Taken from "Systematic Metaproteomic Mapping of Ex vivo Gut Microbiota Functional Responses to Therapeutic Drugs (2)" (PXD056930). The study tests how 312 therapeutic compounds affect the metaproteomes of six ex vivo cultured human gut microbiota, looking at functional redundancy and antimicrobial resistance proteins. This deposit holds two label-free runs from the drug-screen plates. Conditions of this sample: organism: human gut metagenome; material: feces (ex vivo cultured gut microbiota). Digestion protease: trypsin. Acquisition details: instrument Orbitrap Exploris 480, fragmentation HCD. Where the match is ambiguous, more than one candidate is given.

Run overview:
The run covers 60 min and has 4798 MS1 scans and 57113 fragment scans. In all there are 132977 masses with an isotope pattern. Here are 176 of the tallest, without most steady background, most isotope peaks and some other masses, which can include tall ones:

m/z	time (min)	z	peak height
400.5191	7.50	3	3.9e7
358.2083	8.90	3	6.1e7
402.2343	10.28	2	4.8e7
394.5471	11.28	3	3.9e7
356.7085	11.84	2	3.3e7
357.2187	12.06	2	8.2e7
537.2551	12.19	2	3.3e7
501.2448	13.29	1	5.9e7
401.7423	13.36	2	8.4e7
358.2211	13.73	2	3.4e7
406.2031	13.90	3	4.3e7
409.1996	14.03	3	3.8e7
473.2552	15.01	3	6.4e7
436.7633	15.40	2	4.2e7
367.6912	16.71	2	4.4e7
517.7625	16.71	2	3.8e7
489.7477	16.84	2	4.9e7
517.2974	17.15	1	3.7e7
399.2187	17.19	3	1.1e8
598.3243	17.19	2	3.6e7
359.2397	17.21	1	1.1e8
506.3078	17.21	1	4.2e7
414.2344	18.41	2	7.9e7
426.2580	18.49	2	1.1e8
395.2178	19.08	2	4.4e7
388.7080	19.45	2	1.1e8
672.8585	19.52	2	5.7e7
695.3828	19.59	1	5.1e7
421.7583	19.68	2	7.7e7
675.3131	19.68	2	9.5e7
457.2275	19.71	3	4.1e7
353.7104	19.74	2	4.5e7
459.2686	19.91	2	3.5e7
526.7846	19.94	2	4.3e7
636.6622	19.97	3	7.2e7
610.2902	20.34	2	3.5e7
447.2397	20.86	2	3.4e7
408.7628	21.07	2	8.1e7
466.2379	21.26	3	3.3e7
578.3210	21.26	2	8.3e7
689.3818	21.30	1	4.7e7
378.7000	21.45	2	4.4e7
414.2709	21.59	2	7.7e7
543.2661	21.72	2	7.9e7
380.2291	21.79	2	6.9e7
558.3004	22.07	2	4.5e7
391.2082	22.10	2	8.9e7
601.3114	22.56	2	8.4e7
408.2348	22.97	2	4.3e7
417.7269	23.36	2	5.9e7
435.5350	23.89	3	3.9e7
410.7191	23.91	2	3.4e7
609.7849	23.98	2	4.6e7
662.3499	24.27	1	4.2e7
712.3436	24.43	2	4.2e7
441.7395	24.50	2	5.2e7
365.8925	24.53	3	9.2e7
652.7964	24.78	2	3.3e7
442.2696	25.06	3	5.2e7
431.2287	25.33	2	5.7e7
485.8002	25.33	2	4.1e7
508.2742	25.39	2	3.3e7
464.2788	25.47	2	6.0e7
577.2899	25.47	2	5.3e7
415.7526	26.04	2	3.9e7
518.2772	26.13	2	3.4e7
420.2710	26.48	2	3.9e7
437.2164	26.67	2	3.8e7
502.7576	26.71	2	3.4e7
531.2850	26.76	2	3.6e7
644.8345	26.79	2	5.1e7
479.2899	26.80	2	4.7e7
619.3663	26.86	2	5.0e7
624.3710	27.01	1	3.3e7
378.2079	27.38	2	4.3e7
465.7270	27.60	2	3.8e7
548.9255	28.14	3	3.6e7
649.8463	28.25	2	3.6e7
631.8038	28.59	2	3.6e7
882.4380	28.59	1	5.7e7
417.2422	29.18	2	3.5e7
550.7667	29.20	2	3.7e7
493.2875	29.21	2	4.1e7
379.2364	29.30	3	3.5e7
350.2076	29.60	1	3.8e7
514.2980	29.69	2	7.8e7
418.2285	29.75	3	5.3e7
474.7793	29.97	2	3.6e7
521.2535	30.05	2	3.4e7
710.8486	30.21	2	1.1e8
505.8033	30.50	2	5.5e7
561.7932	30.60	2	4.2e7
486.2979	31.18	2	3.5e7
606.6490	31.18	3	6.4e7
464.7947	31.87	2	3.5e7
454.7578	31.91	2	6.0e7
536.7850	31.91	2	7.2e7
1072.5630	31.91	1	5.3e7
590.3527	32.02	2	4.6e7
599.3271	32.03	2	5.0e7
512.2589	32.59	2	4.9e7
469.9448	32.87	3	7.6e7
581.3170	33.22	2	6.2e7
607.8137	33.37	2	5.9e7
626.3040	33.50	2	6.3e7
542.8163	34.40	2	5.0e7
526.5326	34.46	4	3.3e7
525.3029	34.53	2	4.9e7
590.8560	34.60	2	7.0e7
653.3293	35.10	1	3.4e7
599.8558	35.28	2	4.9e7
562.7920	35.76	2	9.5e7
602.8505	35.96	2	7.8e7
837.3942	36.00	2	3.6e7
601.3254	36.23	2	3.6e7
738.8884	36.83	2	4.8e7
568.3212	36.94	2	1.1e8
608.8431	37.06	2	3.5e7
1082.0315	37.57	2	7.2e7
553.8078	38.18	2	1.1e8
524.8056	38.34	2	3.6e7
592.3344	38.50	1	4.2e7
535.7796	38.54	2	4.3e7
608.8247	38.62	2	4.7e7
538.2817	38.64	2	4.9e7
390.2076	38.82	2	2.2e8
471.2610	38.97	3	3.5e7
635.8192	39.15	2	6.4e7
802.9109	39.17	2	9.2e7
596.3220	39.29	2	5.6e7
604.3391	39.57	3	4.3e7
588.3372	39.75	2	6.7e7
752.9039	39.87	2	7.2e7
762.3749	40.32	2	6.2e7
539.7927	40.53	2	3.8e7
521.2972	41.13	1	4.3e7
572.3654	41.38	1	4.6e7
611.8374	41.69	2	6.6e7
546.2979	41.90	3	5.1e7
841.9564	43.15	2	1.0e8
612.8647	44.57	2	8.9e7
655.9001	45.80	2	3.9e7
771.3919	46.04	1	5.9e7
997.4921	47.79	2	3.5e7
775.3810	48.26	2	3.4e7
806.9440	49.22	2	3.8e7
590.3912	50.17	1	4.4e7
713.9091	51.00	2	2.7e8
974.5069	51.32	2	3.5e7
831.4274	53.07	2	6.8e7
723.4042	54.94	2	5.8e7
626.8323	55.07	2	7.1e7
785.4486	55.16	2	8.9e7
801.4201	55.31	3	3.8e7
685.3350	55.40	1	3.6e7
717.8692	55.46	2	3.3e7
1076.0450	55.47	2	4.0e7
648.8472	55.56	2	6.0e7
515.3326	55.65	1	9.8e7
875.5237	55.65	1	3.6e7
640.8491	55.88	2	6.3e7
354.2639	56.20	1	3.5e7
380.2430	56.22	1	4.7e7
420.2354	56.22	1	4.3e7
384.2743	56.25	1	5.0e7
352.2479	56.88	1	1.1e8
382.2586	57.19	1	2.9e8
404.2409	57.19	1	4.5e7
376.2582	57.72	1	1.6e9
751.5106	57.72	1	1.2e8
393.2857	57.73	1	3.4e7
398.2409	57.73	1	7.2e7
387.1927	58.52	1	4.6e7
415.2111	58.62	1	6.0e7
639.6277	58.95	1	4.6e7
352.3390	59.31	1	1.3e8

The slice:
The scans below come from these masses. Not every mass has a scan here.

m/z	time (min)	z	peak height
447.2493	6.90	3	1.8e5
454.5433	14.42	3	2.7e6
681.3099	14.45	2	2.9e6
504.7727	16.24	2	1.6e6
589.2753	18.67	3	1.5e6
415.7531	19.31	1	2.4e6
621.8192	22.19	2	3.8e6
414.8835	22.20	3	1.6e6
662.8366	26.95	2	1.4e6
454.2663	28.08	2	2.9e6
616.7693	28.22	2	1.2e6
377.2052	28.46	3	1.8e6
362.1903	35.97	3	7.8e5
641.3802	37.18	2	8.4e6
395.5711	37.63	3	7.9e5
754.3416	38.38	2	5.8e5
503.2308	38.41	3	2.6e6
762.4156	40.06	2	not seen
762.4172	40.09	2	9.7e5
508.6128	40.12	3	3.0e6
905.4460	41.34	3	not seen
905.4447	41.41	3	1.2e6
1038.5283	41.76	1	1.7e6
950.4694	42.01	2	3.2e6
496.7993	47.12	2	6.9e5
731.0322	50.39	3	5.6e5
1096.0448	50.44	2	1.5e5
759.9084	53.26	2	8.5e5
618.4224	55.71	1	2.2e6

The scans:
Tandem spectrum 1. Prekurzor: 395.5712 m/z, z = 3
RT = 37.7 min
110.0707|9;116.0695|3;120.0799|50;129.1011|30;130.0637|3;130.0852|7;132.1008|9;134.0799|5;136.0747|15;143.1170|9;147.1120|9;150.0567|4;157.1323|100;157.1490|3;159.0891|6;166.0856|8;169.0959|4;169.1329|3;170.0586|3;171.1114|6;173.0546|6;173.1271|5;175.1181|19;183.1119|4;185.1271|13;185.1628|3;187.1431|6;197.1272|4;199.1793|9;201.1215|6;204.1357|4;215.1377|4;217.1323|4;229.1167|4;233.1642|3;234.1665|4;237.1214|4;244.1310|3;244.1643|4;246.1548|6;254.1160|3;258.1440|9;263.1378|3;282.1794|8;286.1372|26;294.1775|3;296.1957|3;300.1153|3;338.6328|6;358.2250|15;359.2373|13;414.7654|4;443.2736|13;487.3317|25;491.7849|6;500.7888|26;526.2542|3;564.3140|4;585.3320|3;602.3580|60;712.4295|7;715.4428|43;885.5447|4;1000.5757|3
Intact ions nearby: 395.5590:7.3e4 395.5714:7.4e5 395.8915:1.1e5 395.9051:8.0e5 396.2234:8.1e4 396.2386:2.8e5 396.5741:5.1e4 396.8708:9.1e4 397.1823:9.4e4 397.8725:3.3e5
Identified fragments: 157.1323 (a2), 602.3580 (y5), 715.4428 (y6), 286.1372 (int IDG), 500.7888 (y9^2+), 487.3317 (y4), 175.1181 (y1), 358.2250 (y6^2+), 185.1271 (b2), 443.2736 (y8^2+), 359.2373 (y3), 143.1170 (int GL-CO), 201.1215 (int ID-CO), 171.1114 (int GL), 491.7849 (y9-H2O^2+), 246.1548 (y2), 173.0546 (int DG), 229.1167 (int ID), 414.7654 (y7^2+), 885.5447 (y8), 1000.5757 (y9), 585.3320 (y5-NH3)
Peptide: AIDGLIDKLAR 99%

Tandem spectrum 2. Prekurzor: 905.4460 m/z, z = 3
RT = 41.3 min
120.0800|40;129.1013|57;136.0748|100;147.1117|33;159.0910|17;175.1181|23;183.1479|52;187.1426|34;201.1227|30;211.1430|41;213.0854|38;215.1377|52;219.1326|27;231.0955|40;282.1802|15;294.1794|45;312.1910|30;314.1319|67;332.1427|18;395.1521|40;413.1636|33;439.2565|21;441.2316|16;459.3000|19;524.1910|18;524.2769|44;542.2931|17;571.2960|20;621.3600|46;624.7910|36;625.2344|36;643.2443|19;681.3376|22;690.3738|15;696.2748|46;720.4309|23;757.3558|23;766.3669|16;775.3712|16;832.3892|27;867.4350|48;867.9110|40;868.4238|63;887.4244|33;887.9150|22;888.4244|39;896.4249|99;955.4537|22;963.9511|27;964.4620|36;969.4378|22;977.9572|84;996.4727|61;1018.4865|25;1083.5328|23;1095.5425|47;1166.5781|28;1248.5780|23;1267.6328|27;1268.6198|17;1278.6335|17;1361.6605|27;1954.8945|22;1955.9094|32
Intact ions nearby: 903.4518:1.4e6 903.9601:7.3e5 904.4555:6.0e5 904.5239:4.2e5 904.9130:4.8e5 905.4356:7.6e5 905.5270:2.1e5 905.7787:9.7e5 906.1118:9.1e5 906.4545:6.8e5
Identified fragments: 136.0748 (imm Y), 896.4249 (b17^2+), 977.9572 (b18^2+), 314.1319 (int TET-H2O), 294.1794 (int PIT-H2O), 867.9110 (b16^2+), 888.4244 (b17-NH3^2+ isotope), 624.7910 (b11^2+), 887.4244 (b17-H2O^2+), 1955.9094 (b18 isotope), 312.1910 (int PIT), 201.1227 (b2), 219.1326 (y2), 832.3892 (b15^2+), 1361.6605 (b12), 1018.4865 (b9), 1248.5780 (b11), 969.4378 (b18-NH3^2+), 681.3376 (b12^2+), 887.9150 (b17-NH3^2+), 1954.8945 (b18), 332.1427 (int TET), 766.3669 (b14-H2O^2+), 775.3712 (b14^2+), 441.2316 (int PITE)
Peptide: ISEETHHALTELSTNAGYPITETLS 90%

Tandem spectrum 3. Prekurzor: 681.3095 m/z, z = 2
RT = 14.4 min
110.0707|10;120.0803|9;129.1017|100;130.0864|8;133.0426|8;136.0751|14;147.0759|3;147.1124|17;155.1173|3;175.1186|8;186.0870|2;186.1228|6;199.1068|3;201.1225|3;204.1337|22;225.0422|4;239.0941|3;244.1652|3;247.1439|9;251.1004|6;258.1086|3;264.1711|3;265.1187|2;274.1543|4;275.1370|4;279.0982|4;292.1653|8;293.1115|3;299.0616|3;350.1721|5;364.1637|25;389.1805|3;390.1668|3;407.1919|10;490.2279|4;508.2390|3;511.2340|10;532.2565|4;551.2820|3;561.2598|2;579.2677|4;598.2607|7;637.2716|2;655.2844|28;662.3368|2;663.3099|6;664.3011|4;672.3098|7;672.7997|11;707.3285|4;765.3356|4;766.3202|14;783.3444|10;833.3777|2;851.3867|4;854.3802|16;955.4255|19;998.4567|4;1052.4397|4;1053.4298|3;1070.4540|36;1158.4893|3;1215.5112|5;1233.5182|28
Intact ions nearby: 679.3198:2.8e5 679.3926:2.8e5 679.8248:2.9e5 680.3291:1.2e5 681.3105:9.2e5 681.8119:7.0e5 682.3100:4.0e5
Identified fragments: 129.1017 (y1-H2O), 1070.4540 (y10), 655.2844 (y6), 1233.5182 (y11), 364.1637 (y3), 204.1337 (y2), 955.4255 (y9), 147.1124 (y1), 854.3802 (y8), 136.0751 (imm Y), 766.3202 (y7-NH3), 672.7997 (parent-NH3^2+), 407.1919 (b3), 783.3444 (y7), 511.2340 (y4), 120.0803 (imm F), 130.0864 (y1-NH3), 133.0426 (imm C(cam)), 292.1653 (b2), 672.3098 (parent-H2O^2+), 598.2607 (y5), 251.1004 (int YD-CO), 186.1228 (y2-H2O), 1215.5112 (b11), 998.4567 (b9), 275.1370 (b2-NH3), 274.1543 (b2-H2O), 851.3867 (b8), 707.3285 (b6), 1052.4397 (y10-H2O), 765.3356 (y7-H2O), 490.2279 (b4-H2O), 279.0982 (int YD), 389.1805 (b3-H2O), 508.2390 (b4), 390.1668 (b3-NH3), 264.1711 (a2), 1158.4893 (b10), 1053.4298 (y10-NH3), 186.0870 (int QG), 561.2598 (b5-H2O), 637.2716 (y6-H2O), 833.3777 (b8-H2O)
Peptide: KYDTAQGSFC(+57.02)GK 99%

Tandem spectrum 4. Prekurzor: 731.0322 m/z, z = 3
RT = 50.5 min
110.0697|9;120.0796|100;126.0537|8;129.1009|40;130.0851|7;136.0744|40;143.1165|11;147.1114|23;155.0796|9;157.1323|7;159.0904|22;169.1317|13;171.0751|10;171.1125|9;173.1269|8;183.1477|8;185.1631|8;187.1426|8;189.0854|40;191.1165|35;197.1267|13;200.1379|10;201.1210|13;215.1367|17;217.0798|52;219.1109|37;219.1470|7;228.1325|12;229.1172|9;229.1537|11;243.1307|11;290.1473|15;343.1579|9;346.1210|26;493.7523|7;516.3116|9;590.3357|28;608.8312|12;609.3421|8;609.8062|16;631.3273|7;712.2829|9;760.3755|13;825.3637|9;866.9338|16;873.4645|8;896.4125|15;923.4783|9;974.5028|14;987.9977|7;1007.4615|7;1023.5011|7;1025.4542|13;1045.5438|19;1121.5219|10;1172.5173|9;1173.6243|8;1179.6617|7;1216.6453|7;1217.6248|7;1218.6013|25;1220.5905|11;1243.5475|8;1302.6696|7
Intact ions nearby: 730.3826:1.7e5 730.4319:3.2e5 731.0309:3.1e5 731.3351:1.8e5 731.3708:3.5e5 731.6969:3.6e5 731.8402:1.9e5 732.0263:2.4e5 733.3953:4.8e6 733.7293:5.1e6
Identified fragments: 217.0798 (b2), 129.1009 (y1-H2O), 189.0854 (a2), 346.1210 (b3), 147.1114 (y1), 1045.5438 (y10), 866.9338 (y16^2+), 974.5028 (y9), 201.1210 (y2-NH3), 760.3755 (y7), 200.1379 (y2-H2O), 516.3116 (y5), 923.4783 (y17^2+), 873.4645 (y8), 130.0851 (y1-NH3), 987.9977 (y18^2+), 1302.6696 (y12)
Peptide: SEEIGMELEKATLEDLGQAK 99%

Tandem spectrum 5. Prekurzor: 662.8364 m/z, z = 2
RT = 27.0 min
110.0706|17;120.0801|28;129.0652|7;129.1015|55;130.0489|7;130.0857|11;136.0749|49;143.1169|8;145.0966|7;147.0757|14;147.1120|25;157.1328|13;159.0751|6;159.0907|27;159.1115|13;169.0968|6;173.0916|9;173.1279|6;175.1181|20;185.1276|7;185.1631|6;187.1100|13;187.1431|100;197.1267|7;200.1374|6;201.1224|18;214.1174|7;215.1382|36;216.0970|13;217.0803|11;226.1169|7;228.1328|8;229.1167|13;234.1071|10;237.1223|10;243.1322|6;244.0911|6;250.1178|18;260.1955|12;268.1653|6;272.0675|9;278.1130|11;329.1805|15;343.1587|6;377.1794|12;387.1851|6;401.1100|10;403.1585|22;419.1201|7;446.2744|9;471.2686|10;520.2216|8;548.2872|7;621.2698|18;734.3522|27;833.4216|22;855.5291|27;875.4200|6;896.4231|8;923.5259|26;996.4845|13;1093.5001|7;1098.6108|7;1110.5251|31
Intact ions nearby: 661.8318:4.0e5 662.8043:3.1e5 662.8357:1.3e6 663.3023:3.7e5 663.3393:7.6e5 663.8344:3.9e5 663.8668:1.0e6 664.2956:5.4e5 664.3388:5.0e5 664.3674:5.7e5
Identified fragments: 187.1431 (a2), 129.1015 (y1-H2O), 136.0749 (imm Y), 215.1382 (b2), 1110.5251 (y9), 734.3522 (y6), 147.1120 (y1), 833.4216 (y7), 621.2698 (y5), 329.1805 (b3), 996.4845 (y8), 377.1794 (int NYV), 130.0857 (y1-NH3), 520.2216 (y4), 1093.5001 (y9-NH3), 197.1267 (b2-H2O), 387.1851 (y3-H2O)
Peptide: TINYVITDEEK 50%; alternatively TINYVLTDEEK 50%

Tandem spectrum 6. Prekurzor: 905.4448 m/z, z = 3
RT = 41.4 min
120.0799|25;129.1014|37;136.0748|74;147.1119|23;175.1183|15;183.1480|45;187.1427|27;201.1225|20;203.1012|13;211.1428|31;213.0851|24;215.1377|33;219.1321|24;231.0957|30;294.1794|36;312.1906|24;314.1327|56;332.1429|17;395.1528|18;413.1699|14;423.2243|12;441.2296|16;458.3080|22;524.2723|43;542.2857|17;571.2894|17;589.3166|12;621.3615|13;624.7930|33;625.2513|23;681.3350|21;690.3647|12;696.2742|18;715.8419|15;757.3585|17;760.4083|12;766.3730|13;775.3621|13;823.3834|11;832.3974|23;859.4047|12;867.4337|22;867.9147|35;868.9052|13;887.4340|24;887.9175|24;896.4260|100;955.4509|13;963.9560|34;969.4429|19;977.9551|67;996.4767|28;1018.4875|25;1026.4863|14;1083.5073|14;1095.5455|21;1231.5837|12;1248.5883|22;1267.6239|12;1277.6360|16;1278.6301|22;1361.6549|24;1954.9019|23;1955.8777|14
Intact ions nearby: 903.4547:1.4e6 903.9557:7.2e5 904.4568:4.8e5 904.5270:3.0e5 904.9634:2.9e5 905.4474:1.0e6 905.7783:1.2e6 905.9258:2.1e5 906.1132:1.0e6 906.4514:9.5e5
Same precursor as scan 2 and at about the same time. Recurring here: that scan's b12, b12^2+, b15^2+, b16^2+, b17^2+, b18, b18^2+ and y2.
Identified fragments: 896.4260 (b17^2+), 136.0748 (imm Y), 977.9551 (b18^2+), 314.1327 (int TET-H2O), 183.1480 (int PI-CO), 294.1794 (int PIT-H2O), 867.9147 (b16^2+), 215.1377 (int LT), 624.7930 (b11^2+), 211.1428 (int PI), 231.0957 (int ET), 187.1427 (int LT-CO), 1018.4875 (b9), 219.1321 (y2), 1361.6549 (b12), 887.9175 (b17-NH3^2+), 312.1906 (int PIT), 213.0851 (int ET-H2O), 832.3974 (b15^2+), 1954.9019 (b18), 1248.5883 (b11), 681.3350 (b12^2+), 201.1225 (b2), 969.4429 (b18-NH3^2+), 332.1429 (int TET), 441.2296 (int PITE), 715.8419 (b13-H2O^2+), 1026.4863 (b19^2+), 203.1012 (int ET-CO), 766.3730 (b14-H2O^2+), 760.4083 (y7), 859.4047 (b16-NH3^2+), 823.3834 (b15-H2O^2+)
Peptide: ISEETHHALTELSTNAGYPITETLS 90%

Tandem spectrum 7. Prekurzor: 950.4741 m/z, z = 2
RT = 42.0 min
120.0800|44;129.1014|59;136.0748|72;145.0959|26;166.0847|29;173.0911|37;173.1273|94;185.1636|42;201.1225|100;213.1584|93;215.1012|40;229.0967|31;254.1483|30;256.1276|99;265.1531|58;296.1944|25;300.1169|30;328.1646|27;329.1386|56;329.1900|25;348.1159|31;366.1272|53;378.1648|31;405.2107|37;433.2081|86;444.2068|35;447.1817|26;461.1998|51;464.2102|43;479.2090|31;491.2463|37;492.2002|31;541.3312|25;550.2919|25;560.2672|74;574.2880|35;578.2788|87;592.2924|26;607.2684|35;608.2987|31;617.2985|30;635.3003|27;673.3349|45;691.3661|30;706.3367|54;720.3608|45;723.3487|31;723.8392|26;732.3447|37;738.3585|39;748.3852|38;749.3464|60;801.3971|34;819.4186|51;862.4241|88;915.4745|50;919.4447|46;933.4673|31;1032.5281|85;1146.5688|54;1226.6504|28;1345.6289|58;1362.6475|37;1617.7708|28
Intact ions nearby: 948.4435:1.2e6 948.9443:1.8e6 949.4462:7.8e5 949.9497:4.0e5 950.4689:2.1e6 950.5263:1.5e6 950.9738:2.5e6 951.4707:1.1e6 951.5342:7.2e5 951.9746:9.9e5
Identified fragments: 862.4241 (b7), 1032.5281 (b9), 136.0748 (imm Y), 749.3464 (b6), 1345.6289 (b12-NH3), 265.1531 (y2), 329.1386 (b3), 1146.5688 (b10), 919.4447 (b8), 120.0800 (imm F), 464.2102 (a4), 215.1012 (b2), 1362.6475 (b12), 732.3447 (b13^2+), 444.2068 (int LNSE), 608.2987 (b11-H2O^2+), 492.2002 (b4), 723.3487 (b13-H2O^2+), 617.2985 (b11^2+), 166.0847 (y1), 1617.7708 (b15-H2O), 723.8392 (b13-NH3^2+)
Peptide: VDNYKELGLNSETATVF 99%

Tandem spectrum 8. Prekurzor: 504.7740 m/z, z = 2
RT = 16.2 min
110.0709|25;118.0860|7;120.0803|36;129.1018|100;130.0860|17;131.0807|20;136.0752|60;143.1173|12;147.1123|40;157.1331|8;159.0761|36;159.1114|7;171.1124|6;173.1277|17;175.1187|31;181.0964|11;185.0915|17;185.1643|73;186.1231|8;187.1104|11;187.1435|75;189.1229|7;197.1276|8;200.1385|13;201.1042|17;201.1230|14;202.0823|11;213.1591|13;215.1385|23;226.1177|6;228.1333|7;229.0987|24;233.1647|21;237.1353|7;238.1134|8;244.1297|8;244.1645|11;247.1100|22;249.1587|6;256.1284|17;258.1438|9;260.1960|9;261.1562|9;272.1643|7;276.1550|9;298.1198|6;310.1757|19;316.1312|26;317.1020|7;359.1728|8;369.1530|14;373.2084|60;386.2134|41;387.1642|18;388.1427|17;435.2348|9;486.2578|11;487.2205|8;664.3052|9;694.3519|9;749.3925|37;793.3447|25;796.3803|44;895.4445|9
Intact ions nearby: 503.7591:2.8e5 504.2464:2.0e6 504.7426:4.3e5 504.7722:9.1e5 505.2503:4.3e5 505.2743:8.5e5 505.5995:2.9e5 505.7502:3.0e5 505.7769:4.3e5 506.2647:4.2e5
Identified fragments: 129.1018 (y1-H2O), 185.1643 (a2), 136.0752 (imm Y), 796.3803 (y7), 147.1123 (y1), 310.1757 (y2), 388.1427 (int SNDA), 130.0860 (y1-NH3), 213.1591 (b2), 895.4445 (y8)
Peptide: LVSNDAVYK 65%

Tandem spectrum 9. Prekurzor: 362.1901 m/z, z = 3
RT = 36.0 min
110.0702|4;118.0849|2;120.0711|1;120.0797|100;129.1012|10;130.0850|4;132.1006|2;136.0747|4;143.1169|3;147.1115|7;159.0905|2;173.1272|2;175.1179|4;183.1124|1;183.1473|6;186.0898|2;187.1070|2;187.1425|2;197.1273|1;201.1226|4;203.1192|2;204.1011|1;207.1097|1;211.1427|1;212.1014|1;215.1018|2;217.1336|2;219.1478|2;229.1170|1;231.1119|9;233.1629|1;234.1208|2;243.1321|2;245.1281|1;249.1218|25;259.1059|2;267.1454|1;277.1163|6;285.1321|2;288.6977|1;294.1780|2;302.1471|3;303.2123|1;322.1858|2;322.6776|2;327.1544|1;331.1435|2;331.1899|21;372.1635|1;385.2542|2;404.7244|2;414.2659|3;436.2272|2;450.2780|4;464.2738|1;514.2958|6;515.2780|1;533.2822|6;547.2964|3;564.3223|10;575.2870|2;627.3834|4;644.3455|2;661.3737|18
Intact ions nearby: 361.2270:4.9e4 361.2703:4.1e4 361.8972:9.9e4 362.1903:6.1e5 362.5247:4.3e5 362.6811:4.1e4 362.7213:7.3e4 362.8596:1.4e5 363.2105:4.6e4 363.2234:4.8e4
Identified fragments: 120.0797 (imm F), 249.1218 (a2), 331.1899 (y5^2+), 661.3737 (y5), 129.1012 (y1-H2O), 564.3223 (y4), 147.1115 (y1), 277.1163 (b2), 130.0850 (y1-NH3), 450.2780 (y3), 547.2964 (y4-NH3), 322.6776 (y5-NH3^2+), 644.3455 (y5-NH3), 404.7244 (y6^2+), 259.1059 (b2-H2O), 217.1336 (int FP-CO), 303.2123 (y2), 212.1014 (int PN), 245.1281 (int FP)
Peptide: FEFPNFRK 99%

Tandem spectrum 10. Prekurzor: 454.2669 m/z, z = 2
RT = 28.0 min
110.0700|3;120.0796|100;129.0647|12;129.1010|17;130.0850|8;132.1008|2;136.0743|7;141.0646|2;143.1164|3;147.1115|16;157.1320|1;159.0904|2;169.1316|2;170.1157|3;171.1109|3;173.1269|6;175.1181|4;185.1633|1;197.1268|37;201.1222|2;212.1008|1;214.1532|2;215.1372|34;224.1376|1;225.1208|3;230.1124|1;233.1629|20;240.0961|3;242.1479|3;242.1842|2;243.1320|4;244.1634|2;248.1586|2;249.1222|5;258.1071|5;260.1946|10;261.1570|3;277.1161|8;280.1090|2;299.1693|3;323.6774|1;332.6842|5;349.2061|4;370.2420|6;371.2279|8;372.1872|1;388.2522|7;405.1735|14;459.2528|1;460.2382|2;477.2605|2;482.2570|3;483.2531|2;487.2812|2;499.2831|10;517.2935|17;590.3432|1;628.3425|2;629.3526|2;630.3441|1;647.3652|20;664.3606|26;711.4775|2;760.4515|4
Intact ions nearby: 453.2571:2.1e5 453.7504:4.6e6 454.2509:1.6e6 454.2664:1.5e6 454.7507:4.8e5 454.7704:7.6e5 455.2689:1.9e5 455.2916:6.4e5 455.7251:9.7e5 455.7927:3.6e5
Identified fragments: 120.0796 (imm F), 233.1629 (a2), 647.3652 (y6), 129.1010 (y1-H2O), 147.1115 (y1), 130.0850 (y1-NH3), 760.4515 (y7), 349.2061 (y3), 261.1570 (b2), 299.1693 (int GIQ), 477.2605 (y4), 248.1586 (y2), 629.3526 (y6-H2O), 460.2382 (y4-NH3), 459.2528 (y4-H2O), 590.3432 (y5), 630.3441 (y6-NH3)
Peptide: FLGIQTTK 99%

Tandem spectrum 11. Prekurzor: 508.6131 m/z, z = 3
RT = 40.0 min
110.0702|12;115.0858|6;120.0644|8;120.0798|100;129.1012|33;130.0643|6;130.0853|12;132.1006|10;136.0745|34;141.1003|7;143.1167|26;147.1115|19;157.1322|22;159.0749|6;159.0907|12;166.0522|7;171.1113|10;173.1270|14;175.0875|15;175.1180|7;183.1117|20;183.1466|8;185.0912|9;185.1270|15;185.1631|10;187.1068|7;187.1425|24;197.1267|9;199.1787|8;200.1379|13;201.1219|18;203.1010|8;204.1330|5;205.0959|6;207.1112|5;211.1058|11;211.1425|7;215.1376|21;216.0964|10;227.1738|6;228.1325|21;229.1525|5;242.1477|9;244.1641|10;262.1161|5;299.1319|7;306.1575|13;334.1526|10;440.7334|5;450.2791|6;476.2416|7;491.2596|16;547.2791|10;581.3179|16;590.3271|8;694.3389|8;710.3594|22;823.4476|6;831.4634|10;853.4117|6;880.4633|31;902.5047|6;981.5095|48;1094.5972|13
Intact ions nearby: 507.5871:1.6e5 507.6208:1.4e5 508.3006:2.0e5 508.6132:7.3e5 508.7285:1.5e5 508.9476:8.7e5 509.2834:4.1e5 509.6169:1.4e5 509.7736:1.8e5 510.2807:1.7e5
Identified fragments: 120.0798 (imm F), 981.5095 (y8), 129.1012 (y1-H2O), 880.4633 (y7), 710.3594 (y5), 228.1325 (b2), 147.1115 (y1), 581.3179 (y4), 491.2596 (y8^2+), 1094.5972 (y9), 200.1379 (a2), 130.0853 (y1-NH3), 211.1058 (b2-NH3), 823.4476 (y6), 450.2791 (y3), 440.7334 (y7^2+)
Peptide: LNTTITGLEMFRK 99%

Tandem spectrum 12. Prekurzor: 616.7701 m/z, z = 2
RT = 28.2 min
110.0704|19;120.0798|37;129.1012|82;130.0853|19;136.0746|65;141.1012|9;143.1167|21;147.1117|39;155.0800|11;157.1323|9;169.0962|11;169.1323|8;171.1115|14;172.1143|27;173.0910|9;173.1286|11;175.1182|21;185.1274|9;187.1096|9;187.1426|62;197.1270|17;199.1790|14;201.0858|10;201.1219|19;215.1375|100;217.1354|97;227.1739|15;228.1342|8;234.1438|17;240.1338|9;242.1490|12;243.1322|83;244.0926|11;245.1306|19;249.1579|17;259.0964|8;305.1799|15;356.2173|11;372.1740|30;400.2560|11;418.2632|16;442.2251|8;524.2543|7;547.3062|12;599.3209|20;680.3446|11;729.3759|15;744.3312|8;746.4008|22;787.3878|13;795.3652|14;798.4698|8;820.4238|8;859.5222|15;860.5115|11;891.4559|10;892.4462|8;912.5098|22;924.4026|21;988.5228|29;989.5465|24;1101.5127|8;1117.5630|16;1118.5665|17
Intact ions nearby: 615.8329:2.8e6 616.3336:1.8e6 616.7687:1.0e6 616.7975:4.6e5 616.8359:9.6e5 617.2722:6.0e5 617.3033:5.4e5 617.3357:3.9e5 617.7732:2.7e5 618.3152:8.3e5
Identified fragments: 217.1354 (a2), 129.1012 (y1-H2O), 136.0746 (imm Y), 147.1117 (y1), 924.4026 (y8-CH4SO), 130.0853 (y1-NH3), 245.1306 (b2), 795.3652 (y7-CH4SO), 680.3446 (y6-CH4SO), 744.3312 (y6), 524.2543 (y4)
Peptide: MLEDGYM(+15.99)MVK 55%; alternatively MLEDGYMM(+15.99)VK 45%

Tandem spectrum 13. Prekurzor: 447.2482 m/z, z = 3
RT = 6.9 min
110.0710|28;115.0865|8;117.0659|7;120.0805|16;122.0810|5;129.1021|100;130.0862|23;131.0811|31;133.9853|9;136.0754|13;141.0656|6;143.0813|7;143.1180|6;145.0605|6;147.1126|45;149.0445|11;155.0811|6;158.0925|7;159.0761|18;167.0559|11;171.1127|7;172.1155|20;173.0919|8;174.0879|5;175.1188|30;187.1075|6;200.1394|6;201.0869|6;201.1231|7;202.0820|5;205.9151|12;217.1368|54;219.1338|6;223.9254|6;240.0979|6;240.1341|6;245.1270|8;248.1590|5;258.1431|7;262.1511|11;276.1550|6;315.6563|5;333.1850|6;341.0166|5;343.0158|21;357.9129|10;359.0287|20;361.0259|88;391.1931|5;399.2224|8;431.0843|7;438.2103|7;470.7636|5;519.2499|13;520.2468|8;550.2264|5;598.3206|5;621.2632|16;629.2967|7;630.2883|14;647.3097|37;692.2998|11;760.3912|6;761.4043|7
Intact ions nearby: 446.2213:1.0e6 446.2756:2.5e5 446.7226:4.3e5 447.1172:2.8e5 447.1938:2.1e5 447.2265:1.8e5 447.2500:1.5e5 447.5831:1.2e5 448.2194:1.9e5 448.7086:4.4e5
Identified fragments: 129.1021 (y1-H2O), 147.1126 (y1), 131.0811 (a2), 110.0710 (imm H), 130.0862 (y1-NH3), 159.0761 (b2), 141.0656 (b2-H2O), 333.1850 (b7^2+), 470.7636 (y8^2+)
Peptide: SAAAVHKTNEALK 60%

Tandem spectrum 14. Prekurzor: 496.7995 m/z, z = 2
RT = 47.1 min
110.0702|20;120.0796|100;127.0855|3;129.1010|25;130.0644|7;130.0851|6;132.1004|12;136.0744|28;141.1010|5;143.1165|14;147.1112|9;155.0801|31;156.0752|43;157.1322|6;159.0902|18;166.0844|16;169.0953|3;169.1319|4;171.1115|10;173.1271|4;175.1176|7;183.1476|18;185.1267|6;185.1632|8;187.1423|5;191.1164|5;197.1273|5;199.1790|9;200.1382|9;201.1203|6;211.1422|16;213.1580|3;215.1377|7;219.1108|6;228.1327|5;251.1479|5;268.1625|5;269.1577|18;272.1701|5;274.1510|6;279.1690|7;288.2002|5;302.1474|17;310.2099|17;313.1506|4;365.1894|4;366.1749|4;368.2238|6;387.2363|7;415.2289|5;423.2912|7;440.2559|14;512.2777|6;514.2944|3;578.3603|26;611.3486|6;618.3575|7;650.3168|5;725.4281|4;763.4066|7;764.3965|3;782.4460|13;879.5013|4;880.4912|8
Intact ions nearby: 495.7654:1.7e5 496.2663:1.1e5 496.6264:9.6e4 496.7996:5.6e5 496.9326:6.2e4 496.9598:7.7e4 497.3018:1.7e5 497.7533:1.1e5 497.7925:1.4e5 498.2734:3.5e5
Identified fragments: 120.0796 (imm F), 156.0752 (y1), 155.0801 (int PG), 578.3603 (y5), 110.0702 (imm H), 269.1577 (y2), 183.1476 (a2), 302.1474 (int PGF), 310.2099 (int PIV), 211.1422 (b2), 440.2559 (y8^2+), 782.4460 (y7), 185.1632 (int IV-CO), 423.2912 (int PIVL), 387.2363 (a4), 368.2238 (y3), 611.3486 (int PGFPIV), 512.2777 (b5), 268.1625 (b3), 251.1479 (y2-H2O), 415.2289 (b4), 879.5013 (y8), 725.4281 (y6), 213.1580 (int IV), 127.0855 (int PG-CO)
Peptide: LPGFPIVLH 95%

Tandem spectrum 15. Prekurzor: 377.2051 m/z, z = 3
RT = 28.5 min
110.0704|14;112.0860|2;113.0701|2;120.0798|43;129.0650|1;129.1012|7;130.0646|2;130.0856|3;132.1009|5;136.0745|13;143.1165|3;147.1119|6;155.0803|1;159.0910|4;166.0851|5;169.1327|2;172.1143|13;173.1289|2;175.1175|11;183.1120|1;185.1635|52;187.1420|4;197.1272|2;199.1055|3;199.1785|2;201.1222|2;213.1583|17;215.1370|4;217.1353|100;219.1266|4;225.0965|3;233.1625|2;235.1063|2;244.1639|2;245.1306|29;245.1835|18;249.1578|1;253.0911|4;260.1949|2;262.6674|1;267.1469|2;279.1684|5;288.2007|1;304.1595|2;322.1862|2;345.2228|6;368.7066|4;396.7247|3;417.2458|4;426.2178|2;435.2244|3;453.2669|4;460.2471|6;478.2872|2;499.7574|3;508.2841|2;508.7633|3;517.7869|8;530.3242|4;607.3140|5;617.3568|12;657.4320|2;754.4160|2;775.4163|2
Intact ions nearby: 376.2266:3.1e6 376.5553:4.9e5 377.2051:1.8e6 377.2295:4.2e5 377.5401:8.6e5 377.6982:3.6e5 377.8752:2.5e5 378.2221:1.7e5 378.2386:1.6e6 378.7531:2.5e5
Identified fragments: 120.0798 (imm F), 110.0704 (imm H), 175.1175 (y1), 396.7247 (y7^2+), 322.1862 (y2), 775.4163 (y7-NH3), 508.2841 (y4), 201.1222 (b2), 112.0860 (imm R-NH3), 173.1289 (a2), 183.1120 (b2-H2O)
Peptide: SLHNIGSVFR 50%

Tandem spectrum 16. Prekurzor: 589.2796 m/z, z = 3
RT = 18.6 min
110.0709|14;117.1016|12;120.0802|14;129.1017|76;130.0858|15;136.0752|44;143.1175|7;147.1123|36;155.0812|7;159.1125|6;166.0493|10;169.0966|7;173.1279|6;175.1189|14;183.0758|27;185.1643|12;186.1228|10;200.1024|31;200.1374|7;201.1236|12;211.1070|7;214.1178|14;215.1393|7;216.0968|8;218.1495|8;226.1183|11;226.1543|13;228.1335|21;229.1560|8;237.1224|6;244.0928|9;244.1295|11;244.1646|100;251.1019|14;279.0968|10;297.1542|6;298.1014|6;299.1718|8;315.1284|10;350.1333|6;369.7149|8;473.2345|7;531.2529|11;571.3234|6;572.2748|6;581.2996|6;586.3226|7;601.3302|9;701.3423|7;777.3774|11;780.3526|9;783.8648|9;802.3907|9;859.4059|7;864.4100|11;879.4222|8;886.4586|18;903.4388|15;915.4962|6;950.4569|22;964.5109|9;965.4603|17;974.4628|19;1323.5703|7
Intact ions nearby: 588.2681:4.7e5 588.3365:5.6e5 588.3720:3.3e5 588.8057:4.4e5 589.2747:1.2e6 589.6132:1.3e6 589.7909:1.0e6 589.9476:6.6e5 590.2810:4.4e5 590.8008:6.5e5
Identified fragments: 244.1646 (y2), 129.1017 (y1-H2O), 136.0752 (imm Y), 147.1123 (y1), 200.1024 (b2), 183.0758 (b2-NH3), 903.4388 (y8), 130.0858 (y1-NH3), 226.1543 (y2-H2O), 315.1284 (b3), 802.3907 (y7), 783.8648 (y14^2+), 701.3423 (y6), 586.3226 (y5), 473.2345 (y4), 350.1333 (int DYA), 237.1224 (y4^2+), 298.1014 (b3-NH3)
Peptide: AQDYADKATTDINDPK 99%

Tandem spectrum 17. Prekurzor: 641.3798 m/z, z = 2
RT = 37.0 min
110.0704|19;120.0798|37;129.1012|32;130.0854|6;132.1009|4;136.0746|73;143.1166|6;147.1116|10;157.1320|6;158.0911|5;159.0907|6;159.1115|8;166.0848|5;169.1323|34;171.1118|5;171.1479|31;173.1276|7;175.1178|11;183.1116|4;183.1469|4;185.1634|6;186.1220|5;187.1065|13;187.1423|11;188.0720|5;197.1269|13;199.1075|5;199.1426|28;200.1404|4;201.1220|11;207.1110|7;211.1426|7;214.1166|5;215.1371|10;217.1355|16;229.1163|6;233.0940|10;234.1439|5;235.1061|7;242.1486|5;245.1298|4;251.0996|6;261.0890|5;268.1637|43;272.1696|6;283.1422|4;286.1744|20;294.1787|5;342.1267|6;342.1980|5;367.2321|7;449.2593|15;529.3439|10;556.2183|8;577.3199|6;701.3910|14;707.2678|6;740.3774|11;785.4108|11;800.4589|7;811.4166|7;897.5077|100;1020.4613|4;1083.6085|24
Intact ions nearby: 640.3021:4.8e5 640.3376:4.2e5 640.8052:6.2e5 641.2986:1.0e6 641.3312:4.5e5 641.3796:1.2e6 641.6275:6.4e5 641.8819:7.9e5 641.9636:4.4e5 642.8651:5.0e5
Identified fragments: 897.5077 (y9), 268.1637 (b3-H2O), 171.1479 (a2), 199.1426 (b2), 1083.6085 (y11), 286.1744 (b3), 449.2593 (y9^2+), 701.3910 (y7), 175.1178 (y1), 529.3439 (y5), 367.2321 (b4-H2O), 800.4589 (y8), 342.1980 (y7-H2O^2+), 158.0911 (y1-NH3)
Peptide: VVSVPVGDALIGR 99%

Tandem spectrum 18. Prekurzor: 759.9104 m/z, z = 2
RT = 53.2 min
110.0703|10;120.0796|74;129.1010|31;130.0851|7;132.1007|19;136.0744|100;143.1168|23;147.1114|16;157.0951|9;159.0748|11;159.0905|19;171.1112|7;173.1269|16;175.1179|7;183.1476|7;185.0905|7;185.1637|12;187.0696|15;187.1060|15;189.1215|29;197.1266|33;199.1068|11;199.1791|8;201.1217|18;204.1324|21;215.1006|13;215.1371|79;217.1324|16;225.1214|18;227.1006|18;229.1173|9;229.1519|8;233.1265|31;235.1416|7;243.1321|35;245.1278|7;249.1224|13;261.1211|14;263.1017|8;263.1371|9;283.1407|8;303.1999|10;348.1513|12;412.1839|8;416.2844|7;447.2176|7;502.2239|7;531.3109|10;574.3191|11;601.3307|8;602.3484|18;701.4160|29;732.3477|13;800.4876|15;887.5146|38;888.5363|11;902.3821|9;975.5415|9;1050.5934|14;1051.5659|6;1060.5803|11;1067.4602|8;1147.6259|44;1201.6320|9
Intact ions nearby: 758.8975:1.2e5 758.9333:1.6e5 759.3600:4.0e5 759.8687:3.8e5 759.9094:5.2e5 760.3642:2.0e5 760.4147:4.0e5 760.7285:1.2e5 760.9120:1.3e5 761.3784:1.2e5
Identified fragments: 136.0744 (imm Y), 215.1371 (a2), 1147.6259 (y11), 887.5146 (y9), 243.1321 (b2), 129.1010 (y1-H2O), 233.1265 (int PY-CO), 701.4160 (y7), 143.1168 (int VA-CO), 204.1324 (y2), 227.1006 (int EP), 225.1214 (b2-H2O), 201.1217 (int DI-CO), 602.3484 (y6), 147.1114 (y1), 187.0696 (int AD), 187.1060 (y2-NH3), 800.4876 (y8), 261.1211 (int PY), 348.1513 (int PYS), 199.1068 (int EP-CO), 159.0748 (int AD-CO), 574.3191 (y11^2+), 303.1999 (y3), 531.3109 (y5), 229.1173 (int DI), 157.0951 (int VG), 447.2176 (int PYSV), 171.1112 (int VA), 416.2844 (y4), 130.0851 (y1-NH3)
Peptide: EIEPYSVVADIVGK 99%

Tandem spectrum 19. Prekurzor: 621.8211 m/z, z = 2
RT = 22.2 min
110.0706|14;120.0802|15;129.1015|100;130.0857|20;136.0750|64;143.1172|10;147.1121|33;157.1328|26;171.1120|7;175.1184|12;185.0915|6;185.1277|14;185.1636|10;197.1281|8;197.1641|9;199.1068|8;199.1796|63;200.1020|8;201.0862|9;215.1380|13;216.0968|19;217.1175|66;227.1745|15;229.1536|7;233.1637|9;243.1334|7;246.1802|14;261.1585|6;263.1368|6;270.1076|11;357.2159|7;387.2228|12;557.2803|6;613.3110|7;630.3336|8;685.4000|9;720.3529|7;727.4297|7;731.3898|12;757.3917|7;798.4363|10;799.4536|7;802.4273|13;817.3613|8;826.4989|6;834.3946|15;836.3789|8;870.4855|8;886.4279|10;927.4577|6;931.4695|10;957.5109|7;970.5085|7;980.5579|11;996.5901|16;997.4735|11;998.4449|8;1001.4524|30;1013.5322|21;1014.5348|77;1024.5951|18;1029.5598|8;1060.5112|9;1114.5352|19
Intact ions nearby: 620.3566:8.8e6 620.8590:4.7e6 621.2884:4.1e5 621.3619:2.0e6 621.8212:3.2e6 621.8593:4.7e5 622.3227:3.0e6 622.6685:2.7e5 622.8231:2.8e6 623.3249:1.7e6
Identified fragments: 129.1015 (y1-H2O), 136.0750 (imm Y), 147.1121 (y1), 1001.4524 (y8), 130.0857 (y1-NH3), 1114.5352 (y9), 834.3946 (b7), 246.1802 (y2), 886.4279 (y7), 817.3613 (b7-NH3), 357.2159 (b3), 229.1536 (y2-NH3), 613.3110 (parent-NH3^2+), 757.3917 (y6), 720.3529 (b6)
Peptide: KLDEAYNYVK 99%
Likely interfering peptide: ALEEAGAEVEVK/2 at m/z 622.82, with 185.1277 (b2), 731.3898 (y7), 802.4273 (y8), 931.4695 (y9), 1060.5112 (y10)

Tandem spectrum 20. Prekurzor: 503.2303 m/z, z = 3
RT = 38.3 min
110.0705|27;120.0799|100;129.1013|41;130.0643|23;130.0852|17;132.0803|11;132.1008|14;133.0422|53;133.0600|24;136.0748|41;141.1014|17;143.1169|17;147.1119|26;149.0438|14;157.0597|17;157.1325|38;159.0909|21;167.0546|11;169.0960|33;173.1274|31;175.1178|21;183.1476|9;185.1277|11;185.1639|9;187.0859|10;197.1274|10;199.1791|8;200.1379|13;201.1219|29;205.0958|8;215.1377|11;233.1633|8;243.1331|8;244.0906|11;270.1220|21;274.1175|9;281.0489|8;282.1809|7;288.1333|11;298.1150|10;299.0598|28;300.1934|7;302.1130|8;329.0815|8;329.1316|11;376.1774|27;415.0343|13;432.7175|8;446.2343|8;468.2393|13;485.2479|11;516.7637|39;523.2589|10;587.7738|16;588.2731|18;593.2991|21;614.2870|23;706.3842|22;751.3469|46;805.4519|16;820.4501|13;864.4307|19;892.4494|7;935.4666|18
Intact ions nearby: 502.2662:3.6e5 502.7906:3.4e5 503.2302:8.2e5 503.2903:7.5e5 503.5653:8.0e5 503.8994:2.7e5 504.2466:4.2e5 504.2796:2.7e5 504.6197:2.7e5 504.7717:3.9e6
Identified fragments: 120.0799 (imm F), 133.0422 (imm C(cam)), 751.3469 (y5), 136.0748 (imm Y), 516.7637 (y8^2+), 110.0705 (imm H), 376.1774 (y5^2+), 614.2870 (y4), 175.1178 (y1), 159.0909 (imm W), 864.4307 (y6), 935.4666 (y7), 588.2731 (y9-H2O^2+ isotope), 587.7738 (y9-H2O^2+), 468.2393 (y7^2+), 485.2479 (y3), 288.1333 (a2), 298.1150 (b2-H2O), 432.7175 (y6^2+), 282.1809 (int PAI)
Peptide: EWC(+57.02)PAIHEYFR 99%

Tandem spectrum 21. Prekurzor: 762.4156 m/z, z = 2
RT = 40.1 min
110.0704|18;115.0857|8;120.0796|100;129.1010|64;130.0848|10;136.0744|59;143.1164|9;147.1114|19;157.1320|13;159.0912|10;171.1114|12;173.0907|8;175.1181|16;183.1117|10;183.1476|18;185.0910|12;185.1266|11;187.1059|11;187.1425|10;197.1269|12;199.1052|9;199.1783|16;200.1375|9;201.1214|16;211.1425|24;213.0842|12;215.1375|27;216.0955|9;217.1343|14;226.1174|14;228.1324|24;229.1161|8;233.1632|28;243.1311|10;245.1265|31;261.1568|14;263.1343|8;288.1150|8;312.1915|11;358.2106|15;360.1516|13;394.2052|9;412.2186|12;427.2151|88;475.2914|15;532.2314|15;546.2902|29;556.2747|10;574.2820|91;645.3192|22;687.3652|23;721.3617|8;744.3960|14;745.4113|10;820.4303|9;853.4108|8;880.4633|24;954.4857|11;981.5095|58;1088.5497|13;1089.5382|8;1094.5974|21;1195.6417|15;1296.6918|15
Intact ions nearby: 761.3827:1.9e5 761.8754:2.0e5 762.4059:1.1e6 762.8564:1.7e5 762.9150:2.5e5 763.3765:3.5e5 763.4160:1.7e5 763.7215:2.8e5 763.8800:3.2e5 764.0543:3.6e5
The same neutral mass as scan 11, at another charge and at about the same time. Recurring here: scan 11's b2, y1, y7, y8 and y9.
Identified fragments: 120.0796 (imm F), 129.1010 (y1-H2O), 981.5095 (y8), 880.4633 (y7), 228.1324 (b2), 1094.5974 (y9), 147.1114 (y1), 1195.6417 (y10), 1296.6918 (y11), 412.2186 (b4-H2O), 130.0848 (y1-NH3), 200.1375 (a2)
Peptide: LNTTITGLEMFRK 99%

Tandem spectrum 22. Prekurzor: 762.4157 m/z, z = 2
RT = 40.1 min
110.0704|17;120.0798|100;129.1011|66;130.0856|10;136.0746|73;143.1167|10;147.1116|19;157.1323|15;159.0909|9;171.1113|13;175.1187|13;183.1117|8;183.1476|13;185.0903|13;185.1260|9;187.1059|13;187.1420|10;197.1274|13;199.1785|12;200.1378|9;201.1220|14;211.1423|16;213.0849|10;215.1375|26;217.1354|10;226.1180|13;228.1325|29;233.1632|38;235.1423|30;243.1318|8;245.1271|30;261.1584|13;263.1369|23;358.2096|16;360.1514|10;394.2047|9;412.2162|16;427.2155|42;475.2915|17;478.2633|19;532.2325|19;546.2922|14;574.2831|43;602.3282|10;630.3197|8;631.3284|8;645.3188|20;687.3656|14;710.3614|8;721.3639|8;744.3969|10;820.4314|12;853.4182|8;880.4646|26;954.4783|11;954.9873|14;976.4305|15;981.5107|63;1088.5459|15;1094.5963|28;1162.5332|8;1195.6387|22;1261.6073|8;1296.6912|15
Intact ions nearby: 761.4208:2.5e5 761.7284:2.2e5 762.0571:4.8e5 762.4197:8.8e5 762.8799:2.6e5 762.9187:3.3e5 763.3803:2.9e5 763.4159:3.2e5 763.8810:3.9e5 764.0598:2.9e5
The same precursor as scan 21 and at about the same time. Shared peaks include scan 21's b2, y1, y7, y8, y9, y10 and y11.
Identified fragments: 120.0798 (imm F), 129.1011 (y1-H2O), 981.5107 (y8), 228.1325 (b2), 1094.5963 (y9), 880.4646 (y7), 1195.6387 (y10), 147.1116 (y1), 412.2162 (b4-H2O), 1296.6912 (y11), 130.0856 (y1-NH3), 200.1378 (a2), 710.3614 (y5)
Peptide: LNTTITGLEMFRK 99%

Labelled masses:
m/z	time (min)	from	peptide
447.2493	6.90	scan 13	SAAAVHKTNEALK (uncertain)
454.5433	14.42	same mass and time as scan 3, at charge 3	KYDTAQGSFC(+57.02)GK
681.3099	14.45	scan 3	KYDTAQGSFC(+57.02)GK
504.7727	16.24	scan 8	LVSNDAVYK (uncertain)
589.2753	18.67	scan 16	AQDYADKATTDINDPK
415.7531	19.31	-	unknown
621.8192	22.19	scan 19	KLDEAYNYVK
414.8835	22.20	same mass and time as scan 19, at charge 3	KLDEAYNYVK
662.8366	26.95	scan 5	TINYVITDEEK (I or L uncertain)
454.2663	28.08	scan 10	FLGIQTTK
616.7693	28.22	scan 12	MLEDGYM(+15.99)MVK (site uncertain)
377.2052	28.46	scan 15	SLHNIGSVFR (uncertain)
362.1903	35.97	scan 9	FEFPNFRK
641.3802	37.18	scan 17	VVSVPVGDALIGR
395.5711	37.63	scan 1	AIDGLIDKLAR
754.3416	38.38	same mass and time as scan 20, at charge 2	EWC(+57.02)PAIHEYFR
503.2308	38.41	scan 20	EWC(+57.02)PAIHEYFR
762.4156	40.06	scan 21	LNTTITGLEMFRK
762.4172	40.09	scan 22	LNTTITGLEMFRK
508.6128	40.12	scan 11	LNTTITGLEMFRK
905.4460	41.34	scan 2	ISEETHHALTELSTNAGYPITETLS
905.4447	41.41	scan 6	ISEETHHALTELSTNAGYPITETLS
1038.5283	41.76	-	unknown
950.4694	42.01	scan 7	VDNYKELGLNSETATVF
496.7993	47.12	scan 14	LPGFPIVLH
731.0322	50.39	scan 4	SEEIGMELEKATLEDLGQAK
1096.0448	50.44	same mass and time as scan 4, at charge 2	SEEIGMELEKATLEDLGQAK
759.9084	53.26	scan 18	EIEPYSVVADIVGK
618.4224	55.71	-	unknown